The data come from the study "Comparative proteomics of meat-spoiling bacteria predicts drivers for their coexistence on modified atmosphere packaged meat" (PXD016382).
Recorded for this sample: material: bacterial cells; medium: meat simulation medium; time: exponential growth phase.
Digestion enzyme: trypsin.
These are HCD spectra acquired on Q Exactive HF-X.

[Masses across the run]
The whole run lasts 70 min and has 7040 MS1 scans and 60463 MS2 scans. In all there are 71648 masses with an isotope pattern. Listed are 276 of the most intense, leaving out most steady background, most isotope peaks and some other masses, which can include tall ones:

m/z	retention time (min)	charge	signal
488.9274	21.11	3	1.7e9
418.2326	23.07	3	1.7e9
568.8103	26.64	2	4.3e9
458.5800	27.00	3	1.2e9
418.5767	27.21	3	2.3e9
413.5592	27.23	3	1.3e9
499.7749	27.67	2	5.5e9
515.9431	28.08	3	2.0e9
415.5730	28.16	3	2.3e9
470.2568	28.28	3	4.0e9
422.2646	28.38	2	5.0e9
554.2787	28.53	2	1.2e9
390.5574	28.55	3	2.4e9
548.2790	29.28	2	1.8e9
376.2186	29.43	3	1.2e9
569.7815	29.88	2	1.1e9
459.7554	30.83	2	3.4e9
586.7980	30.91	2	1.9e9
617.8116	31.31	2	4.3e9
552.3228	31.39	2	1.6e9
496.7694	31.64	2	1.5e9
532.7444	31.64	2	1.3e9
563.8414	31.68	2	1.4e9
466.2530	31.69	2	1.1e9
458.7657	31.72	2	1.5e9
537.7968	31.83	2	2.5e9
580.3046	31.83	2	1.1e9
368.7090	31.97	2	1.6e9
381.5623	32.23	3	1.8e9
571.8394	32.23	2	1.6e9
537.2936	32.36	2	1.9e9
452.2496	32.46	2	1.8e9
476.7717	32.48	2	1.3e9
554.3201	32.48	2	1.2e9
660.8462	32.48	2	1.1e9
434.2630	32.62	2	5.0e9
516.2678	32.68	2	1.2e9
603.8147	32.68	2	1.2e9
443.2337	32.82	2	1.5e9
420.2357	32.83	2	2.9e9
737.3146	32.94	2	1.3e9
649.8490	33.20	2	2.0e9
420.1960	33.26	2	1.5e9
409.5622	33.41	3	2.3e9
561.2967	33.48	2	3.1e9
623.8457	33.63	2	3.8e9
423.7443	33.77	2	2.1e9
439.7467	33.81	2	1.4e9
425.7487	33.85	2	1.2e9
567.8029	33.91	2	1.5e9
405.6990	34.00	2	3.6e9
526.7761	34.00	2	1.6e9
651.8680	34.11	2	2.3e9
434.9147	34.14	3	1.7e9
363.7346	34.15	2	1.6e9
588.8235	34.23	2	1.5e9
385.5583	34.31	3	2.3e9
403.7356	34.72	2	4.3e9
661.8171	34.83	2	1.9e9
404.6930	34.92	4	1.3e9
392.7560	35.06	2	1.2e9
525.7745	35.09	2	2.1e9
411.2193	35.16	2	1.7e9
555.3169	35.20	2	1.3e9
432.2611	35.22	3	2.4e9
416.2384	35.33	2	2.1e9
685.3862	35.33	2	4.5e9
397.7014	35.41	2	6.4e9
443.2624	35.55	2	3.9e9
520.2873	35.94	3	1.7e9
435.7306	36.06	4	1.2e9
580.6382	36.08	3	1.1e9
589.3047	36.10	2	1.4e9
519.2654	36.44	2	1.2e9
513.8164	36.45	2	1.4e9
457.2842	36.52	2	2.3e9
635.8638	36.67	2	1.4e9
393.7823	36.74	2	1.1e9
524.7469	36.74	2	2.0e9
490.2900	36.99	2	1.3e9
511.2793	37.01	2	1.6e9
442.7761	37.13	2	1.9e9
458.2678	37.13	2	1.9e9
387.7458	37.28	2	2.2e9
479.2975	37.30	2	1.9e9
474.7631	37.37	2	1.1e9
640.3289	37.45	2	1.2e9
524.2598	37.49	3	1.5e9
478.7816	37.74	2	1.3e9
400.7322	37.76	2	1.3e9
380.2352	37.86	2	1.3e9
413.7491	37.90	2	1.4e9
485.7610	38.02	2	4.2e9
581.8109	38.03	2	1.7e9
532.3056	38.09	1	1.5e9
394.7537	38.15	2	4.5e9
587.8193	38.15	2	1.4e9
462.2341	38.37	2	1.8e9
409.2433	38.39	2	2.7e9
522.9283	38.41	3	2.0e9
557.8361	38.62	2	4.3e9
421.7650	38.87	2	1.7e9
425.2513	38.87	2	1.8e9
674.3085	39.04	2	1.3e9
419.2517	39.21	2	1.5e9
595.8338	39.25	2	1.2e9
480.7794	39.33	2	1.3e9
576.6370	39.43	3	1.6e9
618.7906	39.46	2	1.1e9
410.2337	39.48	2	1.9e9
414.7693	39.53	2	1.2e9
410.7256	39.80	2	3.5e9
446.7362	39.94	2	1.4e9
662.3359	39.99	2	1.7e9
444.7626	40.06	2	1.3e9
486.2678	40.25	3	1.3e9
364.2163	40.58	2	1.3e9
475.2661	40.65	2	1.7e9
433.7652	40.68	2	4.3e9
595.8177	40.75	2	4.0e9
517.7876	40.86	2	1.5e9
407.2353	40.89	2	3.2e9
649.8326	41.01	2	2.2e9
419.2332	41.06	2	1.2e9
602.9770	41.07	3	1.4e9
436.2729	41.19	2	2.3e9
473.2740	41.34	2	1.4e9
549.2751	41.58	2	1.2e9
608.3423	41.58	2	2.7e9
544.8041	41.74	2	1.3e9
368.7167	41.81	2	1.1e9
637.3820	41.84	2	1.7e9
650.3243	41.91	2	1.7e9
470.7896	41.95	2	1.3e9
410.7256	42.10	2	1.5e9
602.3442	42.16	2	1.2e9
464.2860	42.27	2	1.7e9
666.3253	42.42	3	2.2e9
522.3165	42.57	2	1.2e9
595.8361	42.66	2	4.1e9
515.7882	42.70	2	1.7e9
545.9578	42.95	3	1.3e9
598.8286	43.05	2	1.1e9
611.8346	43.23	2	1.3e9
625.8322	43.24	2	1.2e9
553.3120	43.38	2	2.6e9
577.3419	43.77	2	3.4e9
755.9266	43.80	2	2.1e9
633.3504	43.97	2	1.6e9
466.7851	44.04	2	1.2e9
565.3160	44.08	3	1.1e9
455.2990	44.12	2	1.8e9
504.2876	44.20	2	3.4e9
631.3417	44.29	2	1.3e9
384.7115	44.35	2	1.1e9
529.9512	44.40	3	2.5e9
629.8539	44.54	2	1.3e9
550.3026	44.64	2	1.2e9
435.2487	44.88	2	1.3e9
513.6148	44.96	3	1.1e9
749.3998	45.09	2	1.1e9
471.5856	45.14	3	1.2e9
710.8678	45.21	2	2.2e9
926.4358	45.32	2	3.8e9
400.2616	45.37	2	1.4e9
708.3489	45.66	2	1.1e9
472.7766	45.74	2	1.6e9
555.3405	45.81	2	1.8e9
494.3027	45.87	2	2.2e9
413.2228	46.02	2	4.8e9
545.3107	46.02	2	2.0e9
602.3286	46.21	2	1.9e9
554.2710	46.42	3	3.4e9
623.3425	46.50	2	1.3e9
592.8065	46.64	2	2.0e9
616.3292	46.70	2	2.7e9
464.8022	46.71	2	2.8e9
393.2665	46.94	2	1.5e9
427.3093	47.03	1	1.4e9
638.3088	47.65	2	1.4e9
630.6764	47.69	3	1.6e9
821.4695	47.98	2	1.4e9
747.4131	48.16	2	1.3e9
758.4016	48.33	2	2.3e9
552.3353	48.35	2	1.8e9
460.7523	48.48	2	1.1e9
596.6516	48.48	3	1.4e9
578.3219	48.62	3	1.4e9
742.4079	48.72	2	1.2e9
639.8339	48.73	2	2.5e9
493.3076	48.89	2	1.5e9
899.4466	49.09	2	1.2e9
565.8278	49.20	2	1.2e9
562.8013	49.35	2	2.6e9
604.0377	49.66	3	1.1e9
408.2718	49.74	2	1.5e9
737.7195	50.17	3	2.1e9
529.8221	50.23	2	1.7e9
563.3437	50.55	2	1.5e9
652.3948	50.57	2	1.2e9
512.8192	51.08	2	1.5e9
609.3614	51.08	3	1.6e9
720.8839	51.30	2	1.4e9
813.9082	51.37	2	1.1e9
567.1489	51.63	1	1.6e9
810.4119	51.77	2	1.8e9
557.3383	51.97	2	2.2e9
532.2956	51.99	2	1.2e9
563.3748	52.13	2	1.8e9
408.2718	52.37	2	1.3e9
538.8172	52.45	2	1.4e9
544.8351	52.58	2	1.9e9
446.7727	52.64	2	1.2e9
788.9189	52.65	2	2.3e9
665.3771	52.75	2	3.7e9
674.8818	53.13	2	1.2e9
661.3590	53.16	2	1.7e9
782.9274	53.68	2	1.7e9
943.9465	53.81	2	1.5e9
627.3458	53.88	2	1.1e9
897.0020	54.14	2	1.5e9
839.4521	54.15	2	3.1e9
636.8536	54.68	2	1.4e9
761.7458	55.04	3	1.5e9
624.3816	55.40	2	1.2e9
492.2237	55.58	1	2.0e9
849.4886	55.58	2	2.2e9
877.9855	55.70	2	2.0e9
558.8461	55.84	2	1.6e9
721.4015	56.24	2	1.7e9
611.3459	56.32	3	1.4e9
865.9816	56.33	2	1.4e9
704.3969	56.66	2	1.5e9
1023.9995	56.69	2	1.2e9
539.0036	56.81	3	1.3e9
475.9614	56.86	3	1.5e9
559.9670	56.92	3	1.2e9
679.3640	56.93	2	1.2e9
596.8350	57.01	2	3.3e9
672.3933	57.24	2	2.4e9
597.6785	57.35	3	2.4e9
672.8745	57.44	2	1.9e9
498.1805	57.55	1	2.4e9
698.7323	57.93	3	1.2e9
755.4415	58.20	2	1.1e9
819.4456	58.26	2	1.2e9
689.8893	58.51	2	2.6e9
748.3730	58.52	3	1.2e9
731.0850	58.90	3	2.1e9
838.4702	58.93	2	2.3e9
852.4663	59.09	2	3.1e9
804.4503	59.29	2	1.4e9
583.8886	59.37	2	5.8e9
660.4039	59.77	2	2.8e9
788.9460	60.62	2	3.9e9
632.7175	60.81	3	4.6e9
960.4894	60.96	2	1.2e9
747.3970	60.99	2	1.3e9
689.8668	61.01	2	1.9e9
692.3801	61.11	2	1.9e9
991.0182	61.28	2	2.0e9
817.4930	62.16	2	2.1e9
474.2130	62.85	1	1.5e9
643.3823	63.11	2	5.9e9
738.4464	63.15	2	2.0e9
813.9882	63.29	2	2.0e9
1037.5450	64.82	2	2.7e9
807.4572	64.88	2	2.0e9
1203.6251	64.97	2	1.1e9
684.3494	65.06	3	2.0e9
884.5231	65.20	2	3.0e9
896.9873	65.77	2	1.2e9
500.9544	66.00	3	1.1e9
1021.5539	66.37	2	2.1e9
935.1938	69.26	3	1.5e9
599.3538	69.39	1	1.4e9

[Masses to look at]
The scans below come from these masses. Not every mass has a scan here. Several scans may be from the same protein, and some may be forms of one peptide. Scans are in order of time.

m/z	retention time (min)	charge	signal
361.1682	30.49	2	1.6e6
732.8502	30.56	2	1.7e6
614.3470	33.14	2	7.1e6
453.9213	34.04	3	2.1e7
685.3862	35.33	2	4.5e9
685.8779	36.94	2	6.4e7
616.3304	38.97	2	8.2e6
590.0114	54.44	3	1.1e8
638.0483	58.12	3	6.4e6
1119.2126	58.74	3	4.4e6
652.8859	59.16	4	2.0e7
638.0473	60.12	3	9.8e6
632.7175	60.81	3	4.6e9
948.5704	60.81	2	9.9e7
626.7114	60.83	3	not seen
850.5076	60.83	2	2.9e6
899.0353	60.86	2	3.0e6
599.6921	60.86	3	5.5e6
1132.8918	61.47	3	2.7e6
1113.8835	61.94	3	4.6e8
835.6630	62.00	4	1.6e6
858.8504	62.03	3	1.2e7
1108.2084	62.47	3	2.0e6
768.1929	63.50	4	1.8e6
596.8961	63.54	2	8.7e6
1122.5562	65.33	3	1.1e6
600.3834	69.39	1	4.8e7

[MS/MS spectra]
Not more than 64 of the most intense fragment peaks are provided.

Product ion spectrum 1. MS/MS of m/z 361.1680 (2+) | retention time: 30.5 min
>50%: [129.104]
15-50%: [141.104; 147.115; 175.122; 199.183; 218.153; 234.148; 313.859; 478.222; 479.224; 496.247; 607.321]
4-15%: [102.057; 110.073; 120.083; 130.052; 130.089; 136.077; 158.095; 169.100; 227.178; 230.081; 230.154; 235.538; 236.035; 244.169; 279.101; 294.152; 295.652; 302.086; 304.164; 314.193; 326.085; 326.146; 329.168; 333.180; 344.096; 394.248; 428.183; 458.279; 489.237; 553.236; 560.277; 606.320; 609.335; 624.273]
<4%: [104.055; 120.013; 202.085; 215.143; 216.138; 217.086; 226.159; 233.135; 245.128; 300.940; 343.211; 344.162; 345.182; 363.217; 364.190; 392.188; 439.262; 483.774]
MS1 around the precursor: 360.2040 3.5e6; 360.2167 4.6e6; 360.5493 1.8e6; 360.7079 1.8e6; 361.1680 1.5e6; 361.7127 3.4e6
Peptide call: PASGDM(+15.99)K
How sure: highly likely, 95%
Alternatives: none close
Source protein: Glyceraldehyde-3-phosphate dehydrogenase (gap, A0A1D2K175)
Explained peaks: 147.115 is y1 | 294.152 is y2 | 553.236 is y5 | 624.273 is y6 | 169.100 is b2 | 428.183 is b5 | 129.104 is y1-H2O | 130.089 is y1-NH3 | 230.154 is y2-CH4SO | 345.182 is y3-CH4SO | 489.237 is y5-CH4SO | 560.277 is y6-CH4SO | 141.104 is a2 | 329.168 is prec-CH4SO^2 | 104.055 is imm(M)

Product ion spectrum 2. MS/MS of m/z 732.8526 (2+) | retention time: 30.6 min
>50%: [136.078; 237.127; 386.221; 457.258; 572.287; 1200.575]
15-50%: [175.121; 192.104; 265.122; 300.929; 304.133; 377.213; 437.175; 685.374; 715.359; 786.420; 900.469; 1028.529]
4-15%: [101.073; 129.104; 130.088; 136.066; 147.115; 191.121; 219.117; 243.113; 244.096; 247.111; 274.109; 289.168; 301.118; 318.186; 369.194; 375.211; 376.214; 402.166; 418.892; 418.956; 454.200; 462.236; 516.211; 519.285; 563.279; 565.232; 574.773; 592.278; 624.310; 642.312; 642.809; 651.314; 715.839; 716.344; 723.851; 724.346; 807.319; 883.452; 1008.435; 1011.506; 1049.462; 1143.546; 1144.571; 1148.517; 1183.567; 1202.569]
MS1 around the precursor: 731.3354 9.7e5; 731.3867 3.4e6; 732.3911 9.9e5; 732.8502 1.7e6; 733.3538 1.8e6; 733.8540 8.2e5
Peptide call: YTGDQNTLDAPNR
How sure: almost certain, 99%
Alternatives: none close
Source protein: Glyceraldehyde-3-phosphate dehydrogenase (gap, A0A1D2K175)
Explained peaks: 175.121 is y1 | 289.168 is y2 | 386.221 is y3 | 457.258 is y4 | 572.287 is y5 | 685.374 is y6 | 786.420 is y7 | 900.469 is y8 | 1028.529 is y9 | 1143.546 is y10 | 1200.575 is y11 | 651.314 is y12^2 | 265.122 is b2 | 437.175 is b4 | 565.232 is b5 | 1008.435 is b9 | 369.194 is y3-NH3 | 883.452 is y8-NH3 | 1011.506 is y9-NH3 | 563.279 is y10-H2O^2 | 1183.567 is y11-NH3 | 592.278 is y11-NH3^2 | 642.312 is y12-H2O^2 | 642.809 is y12-NH3^2 | 247.111 is b2-H2O | 304.133 is b3-H2O | 237.127 is a2 | 723.851 is prec-H2O^2 | 724.346 is prec-NH3^2 | 243.113 is int. QN | 244.096 is int. DQ | 274.109 is int. TGD | 301.118 is int. GDQ | 402.166 is int. TGDQ | 101.073 is imm(Q) | 136.078 is imm(Y)

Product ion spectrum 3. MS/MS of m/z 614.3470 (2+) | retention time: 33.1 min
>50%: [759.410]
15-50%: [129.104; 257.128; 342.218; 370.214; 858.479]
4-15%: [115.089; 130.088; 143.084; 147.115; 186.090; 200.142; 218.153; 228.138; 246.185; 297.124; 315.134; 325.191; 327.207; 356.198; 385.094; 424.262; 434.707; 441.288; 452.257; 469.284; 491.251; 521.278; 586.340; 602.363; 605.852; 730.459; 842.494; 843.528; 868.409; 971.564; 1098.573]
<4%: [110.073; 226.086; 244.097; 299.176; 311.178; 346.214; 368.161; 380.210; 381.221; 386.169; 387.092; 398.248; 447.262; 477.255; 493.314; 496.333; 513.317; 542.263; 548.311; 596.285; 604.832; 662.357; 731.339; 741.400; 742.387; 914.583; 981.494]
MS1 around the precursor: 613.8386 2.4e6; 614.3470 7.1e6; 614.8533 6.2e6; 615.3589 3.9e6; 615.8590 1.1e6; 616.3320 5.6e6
Peptide call: AANIVPNTTGAAK
How sure: almost certain, 99%
Alternatives: none close
Source protein: Glyceraldehyde-3-phosphate dehydrogenase (gap, A0A1D2K175)
Explained peaks: 147.115 is y1 | 218.153 is y2 | 346.214 is y4 | 447.262 is y5 | 548.311 is y6 | 662.357 is y7 | 759.410 is y8 | 380.210 is y8^2 | 858.479 is y9 | 971.564 is y10 | 143.084 is b2 | 257.128 is b3 | 370.214 is b4 | 469.284 is b5 | 129.104 is y1-H2O | 130.088 is y1-NH3 | 200.142 is y2-H2O | 741.400 is y8-H2O | 742.387 is y8-NH3 | 452.257 is b5-NH3 | 115.089 is a2 | 342.218 is a4 | 441.288 is a5 | 186.090 is int. AN | 228.138 is int. NI | 299.176 is int. ANI | 311.178 is int. VPN | 327.207 is int. NIV | 398.248 is int. ANIV | 424.262 is int. NIVP | 542.263 is int. PNTTGA

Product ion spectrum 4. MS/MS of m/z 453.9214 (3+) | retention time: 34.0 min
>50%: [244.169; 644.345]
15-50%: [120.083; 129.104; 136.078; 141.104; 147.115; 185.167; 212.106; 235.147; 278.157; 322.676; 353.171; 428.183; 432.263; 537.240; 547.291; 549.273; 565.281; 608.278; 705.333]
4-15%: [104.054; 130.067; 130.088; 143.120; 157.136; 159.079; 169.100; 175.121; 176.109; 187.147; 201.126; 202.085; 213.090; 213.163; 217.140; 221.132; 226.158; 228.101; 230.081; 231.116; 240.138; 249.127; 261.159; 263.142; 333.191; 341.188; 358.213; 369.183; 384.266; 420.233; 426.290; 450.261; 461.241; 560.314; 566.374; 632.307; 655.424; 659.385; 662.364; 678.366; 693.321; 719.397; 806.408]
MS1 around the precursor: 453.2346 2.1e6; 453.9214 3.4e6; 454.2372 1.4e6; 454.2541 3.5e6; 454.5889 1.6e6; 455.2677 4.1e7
Peptide call: (+57.02)-KVVISAPASGDMK
How sure: about even, 55%
Alternatives: K(+57.02)VVISAPASGDMK [less likely, 15%]; other [less likely, 30%]
Source protein: Glyceraldehyde-3-phosphate dehydrogenase (gap, A0A1D2K175), if the peptide is right
Explained peaks for the leading candidate: 147.115 is y1 | 278.157 is y2 | 537.240 is y5 | 608.278 is y6 | 705.333 is y7 | 353.171 is y7^2 | 384.266 is b3 | 655.424 is b6 | 129.104 is y1-H2O | 130.088 is y1-NH3 | 566.374 is b5-H2O | 104.054 is imm(M)

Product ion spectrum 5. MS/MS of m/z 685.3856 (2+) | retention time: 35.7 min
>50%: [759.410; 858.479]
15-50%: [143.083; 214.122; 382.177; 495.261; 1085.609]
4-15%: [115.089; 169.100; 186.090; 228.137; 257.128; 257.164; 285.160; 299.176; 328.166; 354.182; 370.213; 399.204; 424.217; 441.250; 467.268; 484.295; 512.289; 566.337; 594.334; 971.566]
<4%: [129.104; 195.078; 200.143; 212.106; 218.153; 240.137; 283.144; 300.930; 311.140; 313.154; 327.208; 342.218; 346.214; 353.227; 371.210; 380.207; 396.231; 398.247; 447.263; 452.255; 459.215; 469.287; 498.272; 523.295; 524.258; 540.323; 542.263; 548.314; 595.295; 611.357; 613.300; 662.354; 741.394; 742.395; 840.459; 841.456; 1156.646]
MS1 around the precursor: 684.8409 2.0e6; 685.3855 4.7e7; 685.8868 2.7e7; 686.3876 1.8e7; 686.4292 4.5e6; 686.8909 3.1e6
Relative to scan 3, this peptide measures about 142.08 Da heavier. The peaks in common include that scan's y4, y5, y6, y7, y8, y8^2, y9 and y10. Moved by the same mass: that scan's b3 to 399.204 (b5 here), b4 to 512.289 (b6 here), b5 to 611.357 (b7 here).
Peptide call: AAAANIVPNTTGAAK
How sure: almost certain, 99%
Alternatives: none close
Source protein: Glyceraldehyde-3-phosphate dehydrogenase (gap, A0A1D2K175)
Explained peaks: 218.153 is y2 | 346.214 is y4 | 447.263 is y5 | 548.314 is y6 | 662.354 is y7 | 759.410 is y8 | 380.207 is y8^2 | 858.479 is y9 | 971.566 is y10 | 1085.609 is y11 | 1156.646 is y12 | 143.083 is b2 | 214.122 is b3 | 285.160 is b4 | 399.204 is b5 | 512.289 is b6 | 611.357 is b7 | 129.104 is y1-H2O | 200.143 is y2-H2O | 741.394 is y8-H2O | 841.456 is y9-NH3 | 382.177 is b5-NH3 | 495.261 is b6-NH3 | 594.334 is b7-NH3 | 115.089 is a2 | 257.164 is a4 | 371.210 is a5 | 484.295 is a6 | 186.090 is int. AN | 212.106 is int. PN | 228.137 is int. NI | 257.128 is int. AAN | 299.176 is int. ANI | 313.154 is int. PNT | 327.208 is int. NIV | 328.166 is int. AAAN | 370.213 is int. AANI | 398.247 is int. ANIV | 542.263 is int. PNTTGA

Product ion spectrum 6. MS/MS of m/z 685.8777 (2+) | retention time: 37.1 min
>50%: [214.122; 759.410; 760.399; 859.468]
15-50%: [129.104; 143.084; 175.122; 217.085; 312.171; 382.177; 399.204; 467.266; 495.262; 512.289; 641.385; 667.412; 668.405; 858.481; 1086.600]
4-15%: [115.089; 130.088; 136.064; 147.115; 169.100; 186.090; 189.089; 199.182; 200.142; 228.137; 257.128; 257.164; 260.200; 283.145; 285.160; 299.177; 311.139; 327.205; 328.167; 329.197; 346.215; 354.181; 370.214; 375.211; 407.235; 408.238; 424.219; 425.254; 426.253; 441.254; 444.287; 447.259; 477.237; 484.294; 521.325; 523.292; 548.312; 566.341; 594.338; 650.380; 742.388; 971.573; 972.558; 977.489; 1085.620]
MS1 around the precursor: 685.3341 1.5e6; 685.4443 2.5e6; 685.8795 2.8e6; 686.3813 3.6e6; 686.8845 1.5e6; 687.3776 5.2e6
Compared with scan 5, the neutral mass is about 0.98 Da heavier. The peaks in common include that scan's b2, b3, b4, b5, b6, y4, y5 and y6. Shifted by that mass: that scan's y8 to 760.399, y9 to 859.468, y10 to 972.558, y11 to 1086.600.
Peptide call: AAAANIVPN(+0.98)TTGAAK
How sure: highly likely, 90%
Alternatives: none close
Source protein: Glyceraldehyde-3-phosphate dehydrogenase (gap, A0A1D2K175)
Explained peaks: 147.115 is y1 | 346.215 is y4 | 447.259 is y5 | 548.312 is y6 | 760.399 is y8 | 859.468 is y9 | 972.558 is y10 | 1086.600 is y11 | 143.084 is b2 | 214.122 is b3 | 285.160 is b4 | 399.204 is b5 | 512.289 is b6 | 129.104 is y1-H2O | 130.088 is y1-NH3 | 200.142 is y2-H2O | 742.388 is y8-H2O | 382.177 is b5-NH3 | 495.262 is b6-NH3 | 594.338 is b7-NH3 | 115.089 is a2 | 257.164 is a4 | 484.294 is a6 | 186.090 is int. AN | 189.089 is int. N(+0.98)T-CO | 217.085 is int. N(+0.98)T | 228.137 is int. NI | 257.128 is int. AAN | 299.177 is int. ANI | 327.205 is int. NIV | 328.167 is int. AAAN | 370.214 is int. AANI

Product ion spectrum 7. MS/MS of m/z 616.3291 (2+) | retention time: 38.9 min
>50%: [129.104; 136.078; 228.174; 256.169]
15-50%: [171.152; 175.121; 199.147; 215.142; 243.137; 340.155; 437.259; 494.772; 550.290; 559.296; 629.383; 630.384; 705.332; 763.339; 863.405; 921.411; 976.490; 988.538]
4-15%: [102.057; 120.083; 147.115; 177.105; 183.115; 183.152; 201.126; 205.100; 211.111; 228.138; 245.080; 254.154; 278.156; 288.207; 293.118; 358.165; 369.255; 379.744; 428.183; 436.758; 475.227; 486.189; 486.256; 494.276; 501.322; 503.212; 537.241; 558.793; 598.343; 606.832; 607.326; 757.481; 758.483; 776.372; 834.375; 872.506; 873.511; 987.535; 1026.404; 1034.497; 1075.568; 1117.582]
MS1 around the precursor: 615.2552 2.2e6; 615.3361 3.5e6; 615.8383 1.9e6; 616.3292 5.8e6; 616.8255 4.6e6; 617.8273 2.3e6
Peptide call: (+57.02)-VVISAPASGDMK
How sure: about even, 60%
Alternatives: other [about even, 40%]
Source protein: Glyceraldehyde-3-phosphate dehydrogenase (gap, A0A1D2K175), if the peptide is right
Explained peaks: 147.115 is y1 | 278.156 is y2 | 537.241 is y5 | 705.332 is y7 | 776.372 is y8 | 863.405 is y9 | 976.490 is y10 | 1075.568 is y11 | 256.169 is b2 | 369.255 is b3 | 129.104 is a1 | 228.174 is a2 | 607.326 is prec-H2O^2 | 428.183 is int. PASGD

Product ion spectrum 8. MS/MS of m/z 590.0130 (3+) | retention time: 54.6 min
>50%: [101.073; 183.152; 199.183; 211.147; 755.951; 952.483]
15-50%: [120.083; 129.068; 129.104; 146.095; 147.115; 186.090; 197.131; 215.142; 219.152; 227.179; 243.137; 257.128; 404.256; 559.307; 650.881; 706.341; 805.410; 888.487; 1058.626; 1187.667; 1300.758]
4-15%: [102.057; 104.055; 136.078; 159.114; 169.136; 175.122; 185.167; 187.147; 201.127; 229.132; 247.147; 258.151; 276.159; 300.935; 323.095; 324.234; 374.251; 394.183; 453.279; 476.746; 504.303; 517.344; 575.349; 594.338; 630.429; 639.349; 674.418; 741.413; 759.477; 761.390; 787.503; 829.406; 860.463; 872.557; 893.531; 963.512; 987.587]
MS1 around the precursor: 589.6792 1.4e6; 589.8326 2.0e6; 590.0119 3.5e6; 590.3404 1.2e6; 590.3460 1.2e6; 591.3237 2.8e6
Peptide call: AGQPIIEADLELIKEK isolated at M+1
How sure: highly likely, 90%
Alternatives: none close
Source protein: PTS glucose transporter subunit IIA (ypqE, A0A1D2KY84)
Explained peaks: 147.115 is y1 | 276.159 is y2 | 404.256 is y3 | 517.344 is y4 | 630.429 is y5 | 759.477 is y6 | 872.557 is y7 | 987.587 is y8 | 1058.626 is y9 | 1187.667 is y10 | 594.338 is y10^2 | 1300.758 is y11 | 650.881 is y11^2 | 755.951 is y13^2 | 504.303 is y13^3 | 129.068 is b2 | 257.128 is b3 | 129.104 is y1-H2O | 258.151 is y2-H2O | 101.073 is a2 | 229.132 is a3 | 324.234 is int. PII | 453.279 is int. PIIE | 639.349 is int. PIIEAD | 102.057 is imm(E)

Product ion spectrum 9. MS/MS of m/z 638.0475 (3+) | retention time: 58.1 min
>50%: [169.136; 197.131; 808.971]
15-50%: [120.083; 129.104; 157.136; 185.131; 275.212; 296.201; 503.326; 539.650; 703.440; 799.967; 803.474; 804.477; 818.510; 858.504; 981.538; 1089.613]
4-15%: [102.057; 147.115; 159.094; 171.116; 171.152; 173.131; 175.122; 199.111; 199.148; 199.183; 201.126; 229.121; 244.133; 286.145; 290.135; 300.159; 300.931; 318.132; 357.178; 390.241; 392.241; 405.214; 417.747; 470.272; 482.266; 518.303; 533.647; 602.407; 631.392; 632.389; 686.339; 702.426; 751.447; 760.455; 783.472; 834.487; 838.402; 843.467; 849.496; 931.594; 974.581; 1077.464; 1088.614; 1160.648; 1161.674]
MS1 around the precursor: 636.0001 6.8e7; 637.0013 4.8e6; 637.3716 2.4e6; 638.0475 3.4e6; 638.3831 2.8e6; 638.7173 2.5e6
Peptide call: unknown

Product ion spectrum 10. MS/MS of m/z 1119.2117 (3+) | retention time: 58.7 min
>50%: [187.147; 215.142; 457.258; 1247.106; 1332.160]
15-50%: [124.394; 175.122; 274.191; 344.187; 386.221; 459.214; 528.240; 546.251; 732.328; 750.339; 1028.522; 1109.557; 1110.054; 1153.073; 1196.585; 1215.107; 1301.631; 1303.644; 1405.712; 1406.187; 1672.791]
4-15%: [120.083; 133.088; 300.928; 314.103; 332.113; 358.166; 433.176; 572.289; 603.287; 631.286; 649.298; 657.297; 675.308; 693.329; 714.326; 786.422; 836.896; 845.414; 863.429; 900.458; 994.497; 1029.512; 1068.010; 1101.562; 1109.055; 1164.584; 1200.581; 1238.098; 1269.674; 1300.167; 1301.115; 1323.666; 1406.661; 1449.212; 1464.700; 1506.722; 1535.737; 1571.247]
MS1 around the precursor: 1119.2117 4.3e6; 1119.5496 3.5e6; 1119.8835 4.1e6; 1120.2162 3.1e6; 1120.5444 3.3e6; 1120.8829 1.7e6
Relative to scan 2, this peptide measures about 1890.92 Da heavier. The peaks in common include scan 2's y1, y3, y4, y5, y7, y8, y9 and y11.
Peptide call: TLEDSFGITSGLM(+15.99)TTIHAYTGDQNTLDAPNR
How sure: almost certain, 99%
Alternatives: none close
Source protein: Glyceraldehyde-3-phosphate dehydrogenase (gap, A0A1D2K175)
Explained peaks: 175.122 is y1 | 386.221 is y3 | 457.258 is y4 | 572.289 is y5 | 786.422 is y7 | 900.458 is y8 | 1028.522 is y9 | 1200.581 is y11 | 1301.631 is y12 | 1464.700 is y13 | 1535.737 is y14 | 1672.791 is y15 | 836.896 is y15^2 | 994.497 is y18^2 | 1068.010 is y19^2 | 1153.073 is y21^2 | 1196.585 is y22^2 | 1247.106 is y23^2 | 1303.644 is y24^2 | 1332.160 is y25^2 | 1405.712 is y26^2 | 1449.212 is y27^2 | 1506.722 is y28^2 | 1571.247 is y29^2 | 215.142 is b2 | 344.187 is b3 | 459.214 is b4 | 546.251 is b5 | 693.329 is b6 | 750.339 is b7 | 863.429 is b8 | 1164.584 is y22-CH4SO^2 | 1215.107 is y23-CH4SO^2 | 1238.098 is y23-H2O^2 | 1300.167 is y25-CH4SO^2 | 1323.666 is y25-NH3^2 | 528.240 is b5-H2O | 675.308 is b6-H2O | 732.328 is b7-H2O | 845.414 is b8-H2O | 187.147 is a2 | 314.103 is int. EDS-H2O | 332.113 is int. EDS | 358.166 is int. LED | 120.083 is imm(F)

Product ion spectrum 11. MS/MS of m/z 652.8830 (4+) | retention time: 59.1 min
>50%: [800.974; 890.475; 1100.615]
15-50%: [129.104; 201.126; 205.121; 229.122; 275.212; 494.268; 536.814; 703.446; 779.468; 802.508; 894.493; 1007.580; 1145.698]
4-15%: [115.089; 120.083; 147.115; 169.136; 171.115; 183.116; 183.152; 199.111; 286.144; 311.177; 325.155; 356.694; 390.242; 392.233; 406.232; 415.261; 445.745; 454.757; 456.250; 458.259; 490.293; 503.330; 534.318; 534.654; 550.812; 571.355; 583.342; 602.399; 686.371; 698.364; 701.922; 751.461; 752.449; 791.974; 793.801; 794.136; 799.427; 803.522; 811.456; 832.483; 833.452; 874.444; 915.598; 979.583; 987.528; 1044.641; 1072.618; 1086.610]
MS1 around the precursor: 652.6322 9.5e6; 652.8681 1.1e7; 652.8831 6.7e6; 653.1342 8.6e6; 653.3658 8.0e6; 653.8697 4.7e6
Peptide call: LDGAAQRVPVPTGSLTELVTVLDKK isolated at M+1
How sure: almost certain, 99%
Alternatives: none close
Source protein: Glyceraldehyde-3-phosphate dehydrogenase (gap, A0A1D2K175)
Explained peaks: 147.115 is y1 | 275.212 is y2 | 390.242 is y3 | 503.330 is y4 | 602.399 is y5 | 703.446 is y6 | 802.508 is y7 | 915.598 is y8 | 1044.641 is y9 | 1145.698 is y10 | 701.922 is y13^2 | 752.449 is y14^2 | 800.974 is y15^2 | 534.318 is y15^3 | 793.801 is y23^3 | 229.122 is b2 | 286.144 is b3 | 356.694 is b7^2 | 811.456 is b8 | 406.232 is b8^2 | 454.757 is b9^2 | 1007.580 is b10 | 129.104 is y1-H2O | 791.974 is y15-H2O^2 | 1086.610 is b11-H2O | 894.493 is b18-H2O^2 | 201.126 is a2 | 979.583 is a10 | 171.115 is int. PT-CO | 199.111 is int. PT | 456.250 is int. PTGSL | 534.654 is y15^3 13C | 794.136 is y23^3 13C

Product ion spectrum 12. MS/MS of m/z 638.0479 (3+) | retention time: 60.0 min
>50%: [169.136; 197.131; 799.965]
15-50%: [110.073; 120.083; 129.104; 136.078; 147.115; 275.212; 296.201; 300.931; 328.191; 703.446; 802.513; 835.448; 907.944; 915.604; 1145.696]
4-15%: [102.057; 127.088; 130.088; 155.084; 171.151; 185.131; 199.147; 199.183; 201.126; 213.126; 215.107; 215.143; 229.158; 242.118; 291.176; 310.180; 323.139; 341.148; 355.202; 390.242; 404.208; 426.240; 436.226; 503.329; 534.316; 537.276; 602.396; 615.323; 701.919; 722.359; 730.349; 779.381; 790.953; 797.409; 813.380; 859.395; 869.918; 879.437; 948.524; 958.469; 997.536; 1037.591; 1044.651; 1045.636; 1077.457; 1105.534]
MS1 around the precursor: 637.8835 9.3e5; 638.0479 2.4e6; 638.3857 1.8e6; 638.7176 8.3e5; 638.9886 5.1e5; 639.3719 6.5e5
Peptide call: VPVP(+15.99)TGSLTELVTVLDKK
How sure: more likely than not, 70%
Alternatives: other [less likely, 30%]
Source protein: Glyceraldehyde-3-phosphate dehydrogenase (gap, A0A1D2K175), if the peptide is right
Explained peaks: 147.115 is y1 | 275.212 is y2 | 390.242 is y3 | 503.329 is y4 | 602.396 is y5 | 703.446 is y6 | 802.513 is y7 | 915.604 is y8 | 1044.651 is y9 | 1145.696 is y10 | 701.919 is y13^2 | 197.131 is b2 | 296.201 is b3 | 997.536 is b10 | 129.104 is y1-H2O | 130.088 is y1-NH3 | 799.965 is y15-H2O^2 | 169.136 is a2 | 185.131 is int. VP(+15.99)-CO | 201.126 is int. SL | 213.126 is int. VP(+15.99) | 215.107 is int. P(+15.99)T | 215.143 is int. LT | 310.180 is int. PVP(+15.99) | 328.191 is int. VLD | 102.057 is imm(E)

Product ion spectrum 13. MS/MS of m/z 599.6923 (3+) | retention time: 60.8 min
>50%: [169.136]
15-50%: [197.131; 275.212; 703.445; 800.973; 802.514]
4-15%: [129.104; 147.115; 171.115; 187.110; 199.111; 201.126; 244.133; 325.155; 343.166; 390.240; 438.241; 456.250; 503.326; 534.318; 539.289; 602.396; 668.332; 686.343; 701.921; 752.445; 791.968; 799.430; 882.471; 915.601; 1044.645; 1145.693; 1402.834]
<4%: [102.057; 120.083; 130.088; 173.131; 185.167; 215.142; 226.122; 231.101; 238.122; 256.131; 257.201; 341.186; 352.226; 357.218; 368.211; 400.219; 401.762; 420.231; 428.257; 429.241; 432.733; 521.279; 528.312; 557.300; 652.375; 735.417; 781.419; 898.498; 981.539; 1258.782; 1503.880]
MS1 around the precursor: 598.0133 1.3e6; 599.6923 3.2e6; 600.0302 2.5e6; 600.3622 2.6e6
Peptide call: PVPTGSLTELVTVLDKK
How sure: almost certain, 99%
Alternatives: none close
Source protein: Glyceraldehyde-3-phosphate dehydrogenase (gap, A0A1D2K175)
Explained peaks: 147.115 is y1 | 275.212 is y2 | 390.240 is y3 | 503.326 is y4 | 602.396 is y5 | 703.445 is y6 | 352.226 is y6^2 | 802.514 is y7 | 401.762 is y7^2 | 915.601 is y8 | 1044.645 is y9 | 1145.693 is y10 | 1258.782 is y11 | 1402.834 is y13 | 701.921 is y13^2 | 1503.880 is y14 | 752.445 is y14^2 | 800.973 is y15^2 | 534.318 is y15^3 | 197.131 is b2 | 539.289 is b6 | 652.375 is b7 | 882.471 is b9 | 129.104 is y1-H2O | 130.088 is y1-NH3 | 257.201 is y2-H2O | 187.110 is y3-NH3^2 | 791.968 is y15-H2O^2 | 521.279 is b6-H2O | 735.417 is b8-H2O | 169.136 is a2 | 171.115 is int. PT-CO | 173.131 is int. SL-CO | 199.111 is int. PT | 201.126 is int. SL | 215.142 is int. LT | 231.101 is int. TE | 238.122 is int. PTG-H2O | 244.133 is int. DK | 256.131 is int. PTG | 343.166 is int. PTGS | 357.218 is int. LDK | 429.241 is int. TVLD | 456.250 is int. PTGSL | 557.300 is int. PTGSLT | 102.057 is imm(E)

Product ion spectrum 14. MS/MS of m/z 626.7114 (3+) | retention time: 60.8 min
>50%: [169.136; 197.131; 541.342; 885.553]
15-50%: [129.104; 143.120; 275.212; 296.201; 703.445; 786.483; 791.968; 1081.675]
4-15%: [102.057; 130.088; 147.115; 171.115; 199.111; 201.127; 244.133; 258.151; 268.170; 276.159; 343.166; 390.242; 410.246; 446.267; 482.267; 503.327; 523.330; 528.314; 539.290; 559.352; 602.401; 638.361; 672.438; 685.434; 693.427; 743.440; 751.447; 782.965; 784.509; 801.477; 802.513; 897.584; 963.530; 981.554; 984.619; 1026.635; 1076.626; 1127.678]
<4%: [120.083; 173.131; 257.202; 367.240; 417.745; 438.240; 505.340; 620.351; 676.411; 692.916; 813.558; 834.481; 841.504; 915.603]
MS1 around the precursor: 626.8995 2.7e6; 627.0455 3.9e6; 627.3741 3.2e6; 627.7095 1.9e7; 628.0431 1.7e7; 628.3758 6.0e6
Peptide call: VPVPTGSLT(-18.01)ELVTVLDKK
How sure: about even, 50%
Alternatives: VPVPTGSLTE(-18.01)LVTVLDKK [about even, 40%]
Source protein: Glyceraldehyde-3-phosphate dehydrogenase (gap, A0A1D2K175)
Explained peaks for the leading candidate: 147.115 is y1 | 275.212 is y2 | 390.242 is y3 | 503.327 is y4 | 602.401 is y5 | 703.445 is y6 | 802.513 is y7 | 915.603 is y8 | 1127.678 is y10 | 692.916 is y13^2 | 743.440 is y14^2 | 791.968 is y15^2 | 528.314 is y15^3 | 841.504 is y16^2 | 197.131 is b2 | 296.201 is b3 | 638.361 is b7 | 751.447 is b8 | 834.481 is b9 | 963.530 is b10 | 129.104 is y1-H2O | 130.088 is y1-NH3 | 257.202 is y2-H2O | 685.434 is y6-H2O | 784.509 is y7-H2O | 897.584 is y8-H2O | 1026.635 is y9-H2O | 782.965 is y15-H2O^2 | 620.351 is b7-H2O | 169.136 is a2 | 171.115 is int. PT-CO | 173.131 is int. SL-CO | 199.111 is int. PT | 201.127 is int. SL | 244.133 is int. DK | 258.151 is int. GSL | 343.166 is int. PTGS | 539.290 is int. PVPTGS | 102.057 is imm(E)

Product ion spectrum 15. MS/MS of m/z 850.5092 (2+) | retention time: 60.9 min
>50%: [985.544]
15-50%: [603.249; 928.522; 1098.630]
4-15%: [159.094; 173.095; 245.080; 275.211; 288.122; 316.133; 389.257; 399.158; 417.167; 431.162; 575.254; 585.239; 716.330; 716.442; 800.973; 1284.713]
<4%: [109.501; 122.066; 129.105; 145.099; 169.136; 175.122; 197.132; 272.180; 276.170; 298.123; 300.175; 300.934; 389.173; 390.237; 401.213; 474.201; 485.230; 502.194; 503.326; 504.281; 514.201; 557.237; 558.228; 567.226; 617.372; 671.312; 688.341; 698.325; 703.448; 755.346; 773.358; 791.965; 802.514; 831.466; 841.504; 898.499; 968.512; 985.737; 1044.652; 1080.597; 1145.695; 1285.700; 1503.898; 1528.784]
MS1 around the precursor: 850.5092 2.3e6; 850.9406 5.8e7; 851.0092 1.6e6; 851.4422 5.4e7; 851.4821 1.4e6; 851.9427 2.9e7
Relative to scan 13, the neutral mass is about 97.05 Da lighter. The two peak together, so the shorter may have broken off the longer in the ion source. Shared peaks include scan 13's y2, y3, y4, y6, y7, y9, y10 and y15^2.
Peptide call: VPTGSLTELVTVLDKK
How sure: highly likely, 90%
Alternatives: none close
Source protein: Glyceraldehyde-3-phosphate dehydrogenase (gap, A0A1D2K175)
Explained peaks: 275.211 is y2 | 390.237 is y3 | 503.326 is y4 | 703.448 is y6 | 802.514 is y7 | 1044.652 is y9 | 1145.695 is y10 | 800.973 is y15^2 | 197.132 is b2 | 898.499 is b9 | 1098.630 is b11 | 129.105 is y1-H2O | 791.965 is y15-H2O^2 | 169.136 is a2 | 841.504 is prec-H2O^2

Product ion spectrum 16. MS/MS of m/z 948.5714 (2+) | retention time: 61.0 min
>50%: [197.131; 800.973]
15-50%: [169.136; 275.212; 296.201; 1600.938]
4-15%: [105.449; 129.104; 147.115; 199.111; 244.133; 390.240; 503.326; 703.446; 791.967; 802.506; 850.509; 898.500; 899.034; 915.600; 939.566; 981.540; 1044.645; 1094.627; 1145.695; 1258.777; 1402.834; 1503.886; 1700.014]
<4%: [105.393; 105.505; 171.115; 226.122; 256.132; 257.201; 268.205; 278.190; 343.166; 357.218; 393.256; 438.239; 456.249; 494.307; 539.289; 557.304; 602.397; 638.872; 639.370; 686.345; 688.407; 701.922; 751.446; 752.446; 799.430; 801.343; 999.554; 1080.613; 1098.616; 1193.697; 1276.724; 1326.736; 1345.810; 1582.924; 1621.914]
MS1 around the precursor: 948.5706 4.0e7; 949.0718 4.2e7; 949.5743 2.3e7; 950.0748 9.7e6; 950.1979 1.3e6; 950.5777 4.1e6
Compared with scan 13, this peptide measures about 99.07 Da heavier. Recurring here: scan 13's y9, y10, y11, y13, y13^2, y14, y14^2 and y15^2. Shifted by that mass: scan 13's b2 to 296.201 (b3 here), b7 to 751.446 (b8 here), b9 to 981.540 (b10 here).
Peptide call: VPVPTGSLTELVTVLDKK
How sure: almost certain, 99%
Alternatives: none close
Source protein: Glyceraldehyde-3-phosphate dehydrogenase (gap, A0A1D2K175)
Explained peaks: 147.115 is y1 | 275.212 is y2 | 390.240 is y3 | 503.326 is y4 | 602.397 is y5 | 703.446 is y6 | 915.600 is y8 | 1044.645 is y9 | 1145.695 is y10 | 1258.777 is y11 | 1345.810 is y12 | 1402.834 is y13 | 701.922 is y13^2 | 1503.886 is y14 | 752.446 is y14^2 | 1600.938 is y15 | 800.973 is y15^2 | 1700.014 is y16 | 850.509 is y16^2 | 899.034 is y17^2 | 197.131 is b2 | 296.201 is b3 | 393.256 is b4 | 494.307 is b5 | 751.446 is b8 | 981.540 is b10 | 1094.627 is b11 | 1193.697 is b12 | 129.104 is y1-H2O | 257.201 is y2-H2O | 1582.924 is y15-H2O | 791.967 is y15-H2O^2 | 278.190 is b3-H2O | 1276.724 is b13-H2O | 169.136 is a2 | 268.205 is a3 | 939.566 is prec-H2O^2 | 171.115 is int. PT-CO | 199.111 is int. PT | 244.133 is int. DK | 256.132 is int. PTG | 343.166 is int. PTGS | 357.218 is int. LDK | 456.249 is int. PTGSL | 539.289 is int. PVPTGS | 557.304 is int. PTGSLT

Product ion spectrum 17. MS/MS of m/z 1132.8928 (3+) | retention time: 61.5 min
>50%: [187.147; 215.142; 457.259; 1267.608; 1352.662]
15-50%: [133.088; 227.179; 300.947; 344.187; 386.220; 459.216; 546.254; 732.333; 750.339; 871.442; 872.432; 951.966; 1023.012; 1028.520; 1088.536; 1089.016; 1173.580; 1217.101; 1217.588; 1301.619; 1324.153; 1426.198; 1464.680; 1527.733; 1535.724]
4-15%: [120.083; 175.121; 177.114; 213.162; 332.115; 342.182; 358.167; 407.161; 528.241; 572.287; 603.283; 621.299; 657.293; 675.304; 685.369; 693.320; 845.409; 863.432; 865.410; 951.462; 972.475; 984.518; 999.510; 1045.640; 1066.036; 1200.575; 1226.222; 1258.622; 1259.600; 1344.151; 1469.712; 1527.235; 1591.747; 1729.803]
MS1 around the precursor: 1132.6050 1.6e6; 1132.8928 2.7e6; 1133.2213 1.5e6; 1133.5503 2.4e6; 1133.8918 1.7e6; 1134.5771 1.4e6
Compared with scan 10, this peptide measures about 41.04 Da heavier. The peaks in common include scan 10's y3, y4, y5, y9, y11, y12, y13 and y14. Shifted by that mass, divided by the ion's charge: that scan's y19^2 to 1088.536, y21^2 to 1173.580, y22^2 to 1217.101, y23^2 to 1267.608, y24^2 to 1324.153.
Peptide call: TLEDSFGITSGLMTTIH(+57.02)AYTGDQNTLDAPNR
How sure: highly likely, 90%
Alternatives: none close
Source protein: Glyceraldehyde-3-phosphate dehydrogenase (gap, A0A1D2K175)
Explained peaks: 175.121 is y1 | 386.220 is y3 | 457.259 is y4 | 572.287 is y5 | 685.369 is y6 | 1028.520 is y9 | 1200.575 is y11 | 1301.619 is y12 | 1464.680 is y13 | 1535.724 is y14 | 1729.803 is y15 | 865.410 is y15^2 | 972.475 is y17^2 | 1023.012 is y18^2 | 1088.536 is y19^2 | 1173.580 is y21^2 | 1217.101 is y22^2 | 1267.608 is y23^2 | 1324.153 is y24^2 | 1426.198 is y26^2 | 1469.712 is y27^2 | 1527.235 is y28^2 | 1591.747 is y29^2 | 215.142 is b2 | 344.187 is b3 | 459.216 is b4 | 546.254 is b5 | 693.320 is b6 | 750.339 is b7 | 863.432 is b8 | 1352.662 is b13 | 1258.622 is y23-H2O^2 | 1344.151 is y25-NH3^2 | 528.241 is b5-H2O | 675.304 is b6-H2O | 732.333 is b7-H2O | 845.409 is b8-H2O | 187.147 is a2 | 332.115 is int. EDS | 358.167 is int. LED | 407.161 is int. DSFG | 120.083 is imm(F) | 1527.733 is y28^2 13C

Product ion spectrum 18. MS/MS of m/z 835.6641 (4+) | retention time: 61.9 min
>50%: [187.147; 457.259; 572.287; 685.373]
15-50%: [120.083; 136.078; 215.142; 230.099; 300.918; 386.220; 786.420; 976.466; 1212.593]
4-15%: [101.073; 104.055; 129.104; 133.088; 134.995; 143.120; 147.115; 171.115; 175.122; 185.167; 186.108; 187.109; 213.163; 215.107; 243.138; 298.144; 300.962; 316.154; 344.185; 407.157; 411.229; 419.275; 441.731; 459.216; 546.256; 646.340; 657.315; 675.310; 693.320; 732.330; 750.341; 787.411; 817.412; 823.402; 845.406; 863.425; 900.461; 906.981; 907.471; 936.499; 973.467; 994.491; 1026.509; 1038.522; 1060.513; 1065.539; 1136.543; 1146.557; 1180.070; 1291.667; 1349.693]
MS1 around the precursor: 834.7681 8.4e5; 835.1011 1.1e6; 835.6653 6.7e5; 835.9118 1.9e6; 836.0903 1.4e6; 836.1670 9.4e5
Relative to scan 17, this peptide measures about 57.03 Da lighter. The peaks in common include scan 17's b6, b7, b8, y1, y3, y4, y5 and y6. Moved by the same mass, divided by the ion's charge: that scan's y18^2 to 994.491.
Peptide call: TLEDSFGITSGLMTTIHAYTGDQNTLDAPNR
How sure: highly likely, 90%
Alternatives: none close
Source protein: Glyceraldehyde-3-phosphate dehydrogenase (gap, A0A1D2K175)
Explained peaks: 175.122 is y1 | 386.220 is y3 | 457.259 is y4 | 572.287 is y5 | 685.373 is y6 | 786.420 is y7 | 900.461 is y8 | 994.491 is y18^2 | 215.142 is b2 | 344.185 is b3 | 459.216 is b4 | 693.320 is b6 | 750.341 is b7 | 863.425 is b8 | 441.731 is y8-H2O^2 | 1136.543 is y21-NH3^2 | 1180.070 is y22-NH3^2 | 675.310 is b6-H2O | 732.330 is b7-H2O | 187.147 is a2 | 143.120 is int. GI-CO | 171.115 is int. GI | 243.138 is int. LE | 101.073 is imm(Q) | 104.055 is imm(M) | 120.083 is imm(F) | 136.078 is imm(Y)

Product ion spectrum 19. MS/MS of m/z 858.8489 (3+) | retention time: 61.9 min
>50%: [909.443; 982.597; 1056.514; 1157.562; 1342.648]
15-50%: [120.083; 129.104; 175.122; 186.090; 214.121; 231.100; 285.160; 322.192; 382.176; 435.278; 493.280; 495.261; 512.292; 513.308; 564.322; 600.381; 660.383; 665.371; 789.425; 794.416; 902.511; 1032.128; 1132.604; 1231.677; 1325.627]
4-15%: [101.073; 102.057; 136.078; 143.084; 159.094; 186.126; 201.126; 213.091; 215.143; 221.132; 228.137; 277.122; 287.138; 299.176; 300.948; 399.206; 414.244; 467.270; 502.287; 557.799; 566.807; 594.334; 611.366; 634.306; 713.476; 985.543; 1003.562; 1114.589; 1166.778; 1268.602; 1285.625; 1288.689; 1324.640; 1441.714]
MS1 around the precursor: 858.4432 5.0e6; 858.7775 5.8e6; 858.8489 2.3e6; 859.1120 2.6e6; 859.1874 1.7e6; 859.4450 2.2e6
Peptide call: AAAANIVPNTTGAAK(+57.02)AIGLVLPSLVGK
How sure: less likely, 35%
Alternatives: other [more likely than not, 65%]
Source protein: Glyceraldehyde-3-phosphate dehydrogenase (gap, A0A1D2K175), if the peptide is right
Explained peaks: 600.381 is y6 | 1166.778 is y12 | 982.597 is y20^2 | 1032.128 is y21^2 | 143.084 is b2 | 214.121 is b3 | 285.160 is b4 | 399.206 is b5 | 512.292 is b6 | 611.366 is b7 | 129.104 is y1-H2O | 382.176 is b5-NH3 | 495.261 is b6-NH3 | 594.334 is b7-NH3 | 186.126 is a3 | 299.176 is int. ANI

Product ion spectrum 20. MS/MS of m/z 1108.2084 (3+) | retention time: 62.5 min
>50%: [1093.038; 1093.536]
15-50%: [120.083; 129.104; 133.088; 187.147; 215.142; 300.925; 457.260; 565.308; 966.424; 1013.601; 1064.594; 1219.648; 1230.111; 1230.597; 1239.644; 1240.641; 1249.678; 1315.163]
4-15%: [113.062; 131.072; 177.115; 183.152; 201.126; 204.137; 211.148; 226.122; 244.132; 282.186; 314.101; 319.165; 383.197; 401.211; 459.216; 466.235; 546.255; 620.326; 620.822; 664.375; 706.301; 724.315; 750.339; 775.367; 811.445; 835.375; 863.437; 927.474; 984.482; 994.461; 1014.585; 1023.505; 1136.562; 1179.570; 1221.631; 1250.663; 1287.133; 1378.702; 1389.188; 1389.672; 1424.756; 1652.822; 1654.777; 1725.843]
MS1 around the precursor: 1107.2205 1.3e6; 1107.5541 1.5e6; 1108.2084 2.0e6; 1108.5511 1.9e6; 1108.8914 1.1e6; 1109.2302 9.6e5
Peptide call: TLEDSFGITSGLMTTIHAYTGDQN(-17.03)TLDAPNR
How sure: less likely, 25%
Alternatives: TLEDSFGITSGLMTTIHAYTGDQ(-17.03)NTLDAPNR [less likely, 10%]; other [more likely than not, 65%]
Source protein: Glyceraldehyde-3-phosphate dehydrogenase (gap, A0A1D2K175), if the peptide is right
Explained peaks for the leading candidate: 457.260 is y4 | 1136.562 is y21^2 | 1230.597 is y23^2 | 1287.133 is y24^2 | 1389.188 is y26^2 | 215.142 is b2 | 459.216 is b4 | 546.255 is b5 | 750.339 is b7 | 863.437 is b8 | 1221.631 is b12 | 187.147 is a2 | 120.083 is imm(F)

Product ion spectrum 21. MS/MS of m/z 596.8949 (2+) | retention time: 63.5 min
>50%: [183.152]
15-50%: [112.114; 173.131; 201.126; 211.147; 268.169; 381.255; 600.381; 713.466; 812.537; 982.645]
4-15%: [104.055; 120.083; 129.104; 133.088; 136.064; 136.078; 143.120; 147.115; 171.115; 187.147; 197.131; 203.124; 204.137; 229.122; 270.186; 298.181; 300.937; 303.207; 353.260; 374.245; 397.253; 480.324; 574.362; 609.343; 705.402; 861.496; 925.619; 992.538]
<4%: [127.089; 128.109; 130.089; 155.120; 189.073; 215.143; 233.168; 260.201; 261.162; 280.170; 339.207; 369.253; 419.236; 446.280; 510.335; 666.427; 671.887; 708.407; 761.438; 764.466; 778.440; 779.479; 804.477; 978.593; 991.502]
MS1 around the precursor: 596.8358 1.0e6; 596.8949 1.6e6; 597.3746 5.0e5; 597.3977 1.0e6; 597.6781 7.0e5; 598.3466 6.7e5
Peptide call: (+26.02)-AIGLVLPSLVGK
How sure: highly likely, 85%
Alternatives: other [less likely, 15%]
Source protein: Glyceraldehyde-3-phosphate dehydrogenase (gap, A0A1D2K175)
Explained peaks: 147.115 is y1 | 204.137 is y2 | 303.207 is y3 | 600.381 is y6 | 713.466 is y7 | 812.537 is y8 | 925.619 is y9 | 982.645 is y10 | 211.147 is b2 | 268.169 is b3 | 381.255 is b4 | 480.324 is b5 | 129.104 is y1-H2O | 130.089 is y1-NH3 | 183.152 is a2 | 353.260 is a4 | 143.120 is int. IG-CO | 171.115 is int. IG | 173.131 is int. SL-CO | 201.126 is int. SL | 270.186 is int. GLV | 280.170 is int. LPS-H2O | 298.181 is int. LPS | 397.253 is int. VLPS

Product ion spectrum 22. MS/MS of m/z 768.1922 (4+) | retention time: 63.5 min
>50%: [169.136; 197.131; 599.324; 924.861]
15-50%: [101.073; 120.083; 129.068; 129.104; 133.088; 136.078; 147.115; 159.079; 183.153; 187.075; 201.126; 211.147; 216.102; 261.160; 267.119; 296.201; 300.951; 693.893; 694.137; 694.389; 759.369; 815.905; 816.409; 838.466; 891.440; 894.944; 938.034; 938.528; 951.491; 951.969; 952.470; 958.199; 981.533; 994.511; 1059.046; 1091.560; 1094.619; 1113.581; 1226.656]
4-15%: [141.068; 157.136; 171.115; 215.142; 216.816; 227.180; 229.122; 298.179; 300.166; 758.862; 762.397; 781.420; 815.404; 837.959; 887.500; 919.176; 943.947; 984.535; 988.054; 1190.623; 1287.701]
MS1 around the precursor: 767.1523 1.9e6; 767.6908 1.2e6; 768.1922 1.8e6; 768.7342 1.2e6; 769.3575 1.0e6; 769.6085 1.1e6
Peptide call: VPVPTGSLTELVTVLDKKVTVEEVNAAMK isolated at M+2
How sure: almost certain, 99%
Alternatives: none close
Source protein: Glyceraldehyde-3-phosphate dehydrogenase (gap, A0A1D2K175)
Explained peaks: 147.115 is y1 | 762.397 is y7 | 891.440 is y8 | 1091.560 is y10 | 1190.623 is y11 | 781.420 is y14^2 | 837.959 is y15^2 | 887.500 is y16^2 | 938.034 is y17^2 | 1287.701 is y24^2 | 924.861 is y26^3 | 693.893 is y26^4 | 197.131 is b2 | 296.201 is b3 | 981.533 is b10 | 1094.619 is b11 | 129.104 is y1-H2O | 169.136 is a2 | 298.179 is int. VPT | 838.466 is y15^2 13C | 938.528 is y17^2 13C

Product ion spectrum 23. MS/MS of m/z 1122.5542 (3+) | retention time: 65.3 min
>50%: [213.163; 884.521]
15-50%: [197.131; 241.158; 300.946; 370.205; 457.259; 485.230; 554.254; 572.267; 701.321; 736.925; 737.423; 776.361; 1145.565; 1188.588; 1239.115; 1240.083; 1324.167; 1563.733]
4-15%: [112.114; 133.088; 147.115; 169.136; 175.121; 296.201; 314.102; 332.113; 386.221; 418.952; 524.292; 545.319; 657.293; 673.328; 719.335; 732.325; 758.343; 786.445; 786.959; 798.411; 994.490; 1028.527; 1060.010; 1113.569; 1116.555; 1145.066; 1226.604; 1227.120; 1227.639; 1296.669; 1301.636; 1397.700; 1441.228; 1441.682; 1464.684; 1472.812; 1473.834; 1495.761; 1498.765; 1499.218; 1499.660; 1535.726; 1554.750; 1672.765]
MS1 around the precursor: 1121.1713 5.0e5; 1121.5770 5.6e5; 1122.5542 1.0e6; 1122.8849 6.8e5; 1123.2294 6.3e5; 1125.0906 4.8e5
Relative to scan 18, this peptide measures about 26.01 Da heavier. The peaks in common include that scan's y1, y3, y4 and y18^2. Moved by the same mass: scan 18's b2 to 241.158, b3 to 370.205, b4 to 485.230, b6 to 719.335, b7 to 776.361.
Peptide call: (+26.02)-TLEDSFGITSGLMTTIHAYTGDQNTLDAPNR
How sure: highly likely, 90%
Alternatives: none close
Source protein: Glyceraldehyde-3-phosphate dehydrogenase (gap, A0A1D2K175)
Explained peaks: 175.121 is y1 | 386.221 is y3 | 457.259 is y4 | 1028.527 is y9 | 1301.636 is y12 | 1464.684 is y13 | 1535.726 is y14 | 994.490 is y18^2 | 1060.010 is y19^2 | 1116.555 is y20^2 | 1145.066 is y21^2 | 1188.588 is y22^2 | 1239.115 is y23^2 | 1324.167 is y25^2 | 1397.700 is y26^2 | 1441.228 is y27^2 | 241.158 is b2 | 370.205 is b3 | 485.230 is b4 | 572.267 is b5 | 719.335 is b6 | 776.361 is b7 | 1554.750 is y29-NH3^2 | 554.254 is b5-H2O | 701.321 is b6-H2O | 758.343 is b7-H2O | 213.163 is a2 | 314.102 is int. EDS-H2O | 332.113 is int. EDS | 1145.565 is y21^2 13C

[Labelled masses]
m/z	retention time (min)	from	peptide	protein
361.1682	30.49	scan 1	PASGDM(+15.99)K	gap
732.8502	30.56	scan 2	YTGDQNTLDAPNR	gap
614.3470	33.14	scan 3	AANIVPNTTGAAK	gap
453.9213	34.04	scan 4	(+57.02)-KVVISAPASGDMK (uncertain)	gap, if the peptide is right
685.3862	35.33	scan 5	AAAANIVPNTTGAAK	gap
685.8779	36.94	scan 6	AAAANIVPN(+0.98)TTGAAK	gap
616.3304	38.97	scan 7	(+57.02)-VVISAPASGDMK (uncertain)	gap, if the peptide is right
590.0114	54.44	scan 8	AGQPIIEADLELIKEK isolated at M+1	ypqE
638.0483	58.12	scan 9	not assigned	-
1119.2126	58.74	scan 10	TLEDSFGITSGLM(+15.99)TTIHAYTGDQNTLDAPNR	gap
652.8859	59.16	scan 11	LDGAAQRVPVPTGSLTELVTVLDKK isolated at M+1	gap
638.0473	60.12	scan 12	VPVP(+15.99)TGSLTELVTVLDKK (uncertain)	gap, if the peptide is right
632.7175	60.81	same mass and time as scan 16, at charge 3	VPVPTGSLTELVTVLDKK	gap
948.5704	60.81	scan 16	VPVPTGSLTELVTVLDKK	gap
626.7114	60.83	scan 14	VPVPTGSLT(-18.01)ELVTVLDKK (site uncertain)	gap
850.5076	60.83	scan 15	VPTGSLTELVTVLDKK	gap
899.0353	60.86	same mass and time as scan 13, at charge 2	PVPTGSLTELVTVLDKK	gap
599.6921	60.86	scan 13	PVPTGSLTELVTVLDKK	gap
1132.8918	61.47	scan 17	TLEDSFGITSGLMTTIH(+57.02)AYTGDQNTLDAPNR	gap
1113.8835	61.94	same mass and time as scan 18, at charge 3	TLEDSFGITSGLMTTIHAYTGDQNTLDAPNR	gap
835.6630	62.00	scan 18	TLEDSFGITSGLMTTIHAYTGDQNTLDAPNR	gap
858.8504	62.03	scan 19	AAAANIVPNTTGAAK(+57.02)AIGLVLPSLVGK (only a guess)	gap, if the peptide is right
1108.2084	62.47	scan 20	TLEDSFGITSGLMTTIHAYTGDQN(-17.03)TLDAPNR (only a guess)	gap, if the peptide is right
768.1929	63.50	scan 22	VPVPTGSLTELVTVLDKKVTVEEVNAAMK isolated at M+2	gap
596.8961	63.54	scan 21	(+26.02)-AIGLVLPSLVGK	gap
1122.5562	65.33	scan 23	(+26.02)-TLEDSFGITSGLMTTIHAYTGDQNTLDAPNR	gap
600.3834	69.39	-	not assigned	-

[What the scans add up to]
- Scans 1, 2, 3, 5, 6, 10, 11, 13, 14, 15, 16, 17, 18, 21, 22 and 23: 11 peptides of Glyceraldehyde-3-phosphate dehydrogenase (gap, A0A1D2K175). These scans cover residues 122-128, 162-192 and 201-263 of its 338 residues. Scans 4, 7, 12, 19 and 20 may belong here too.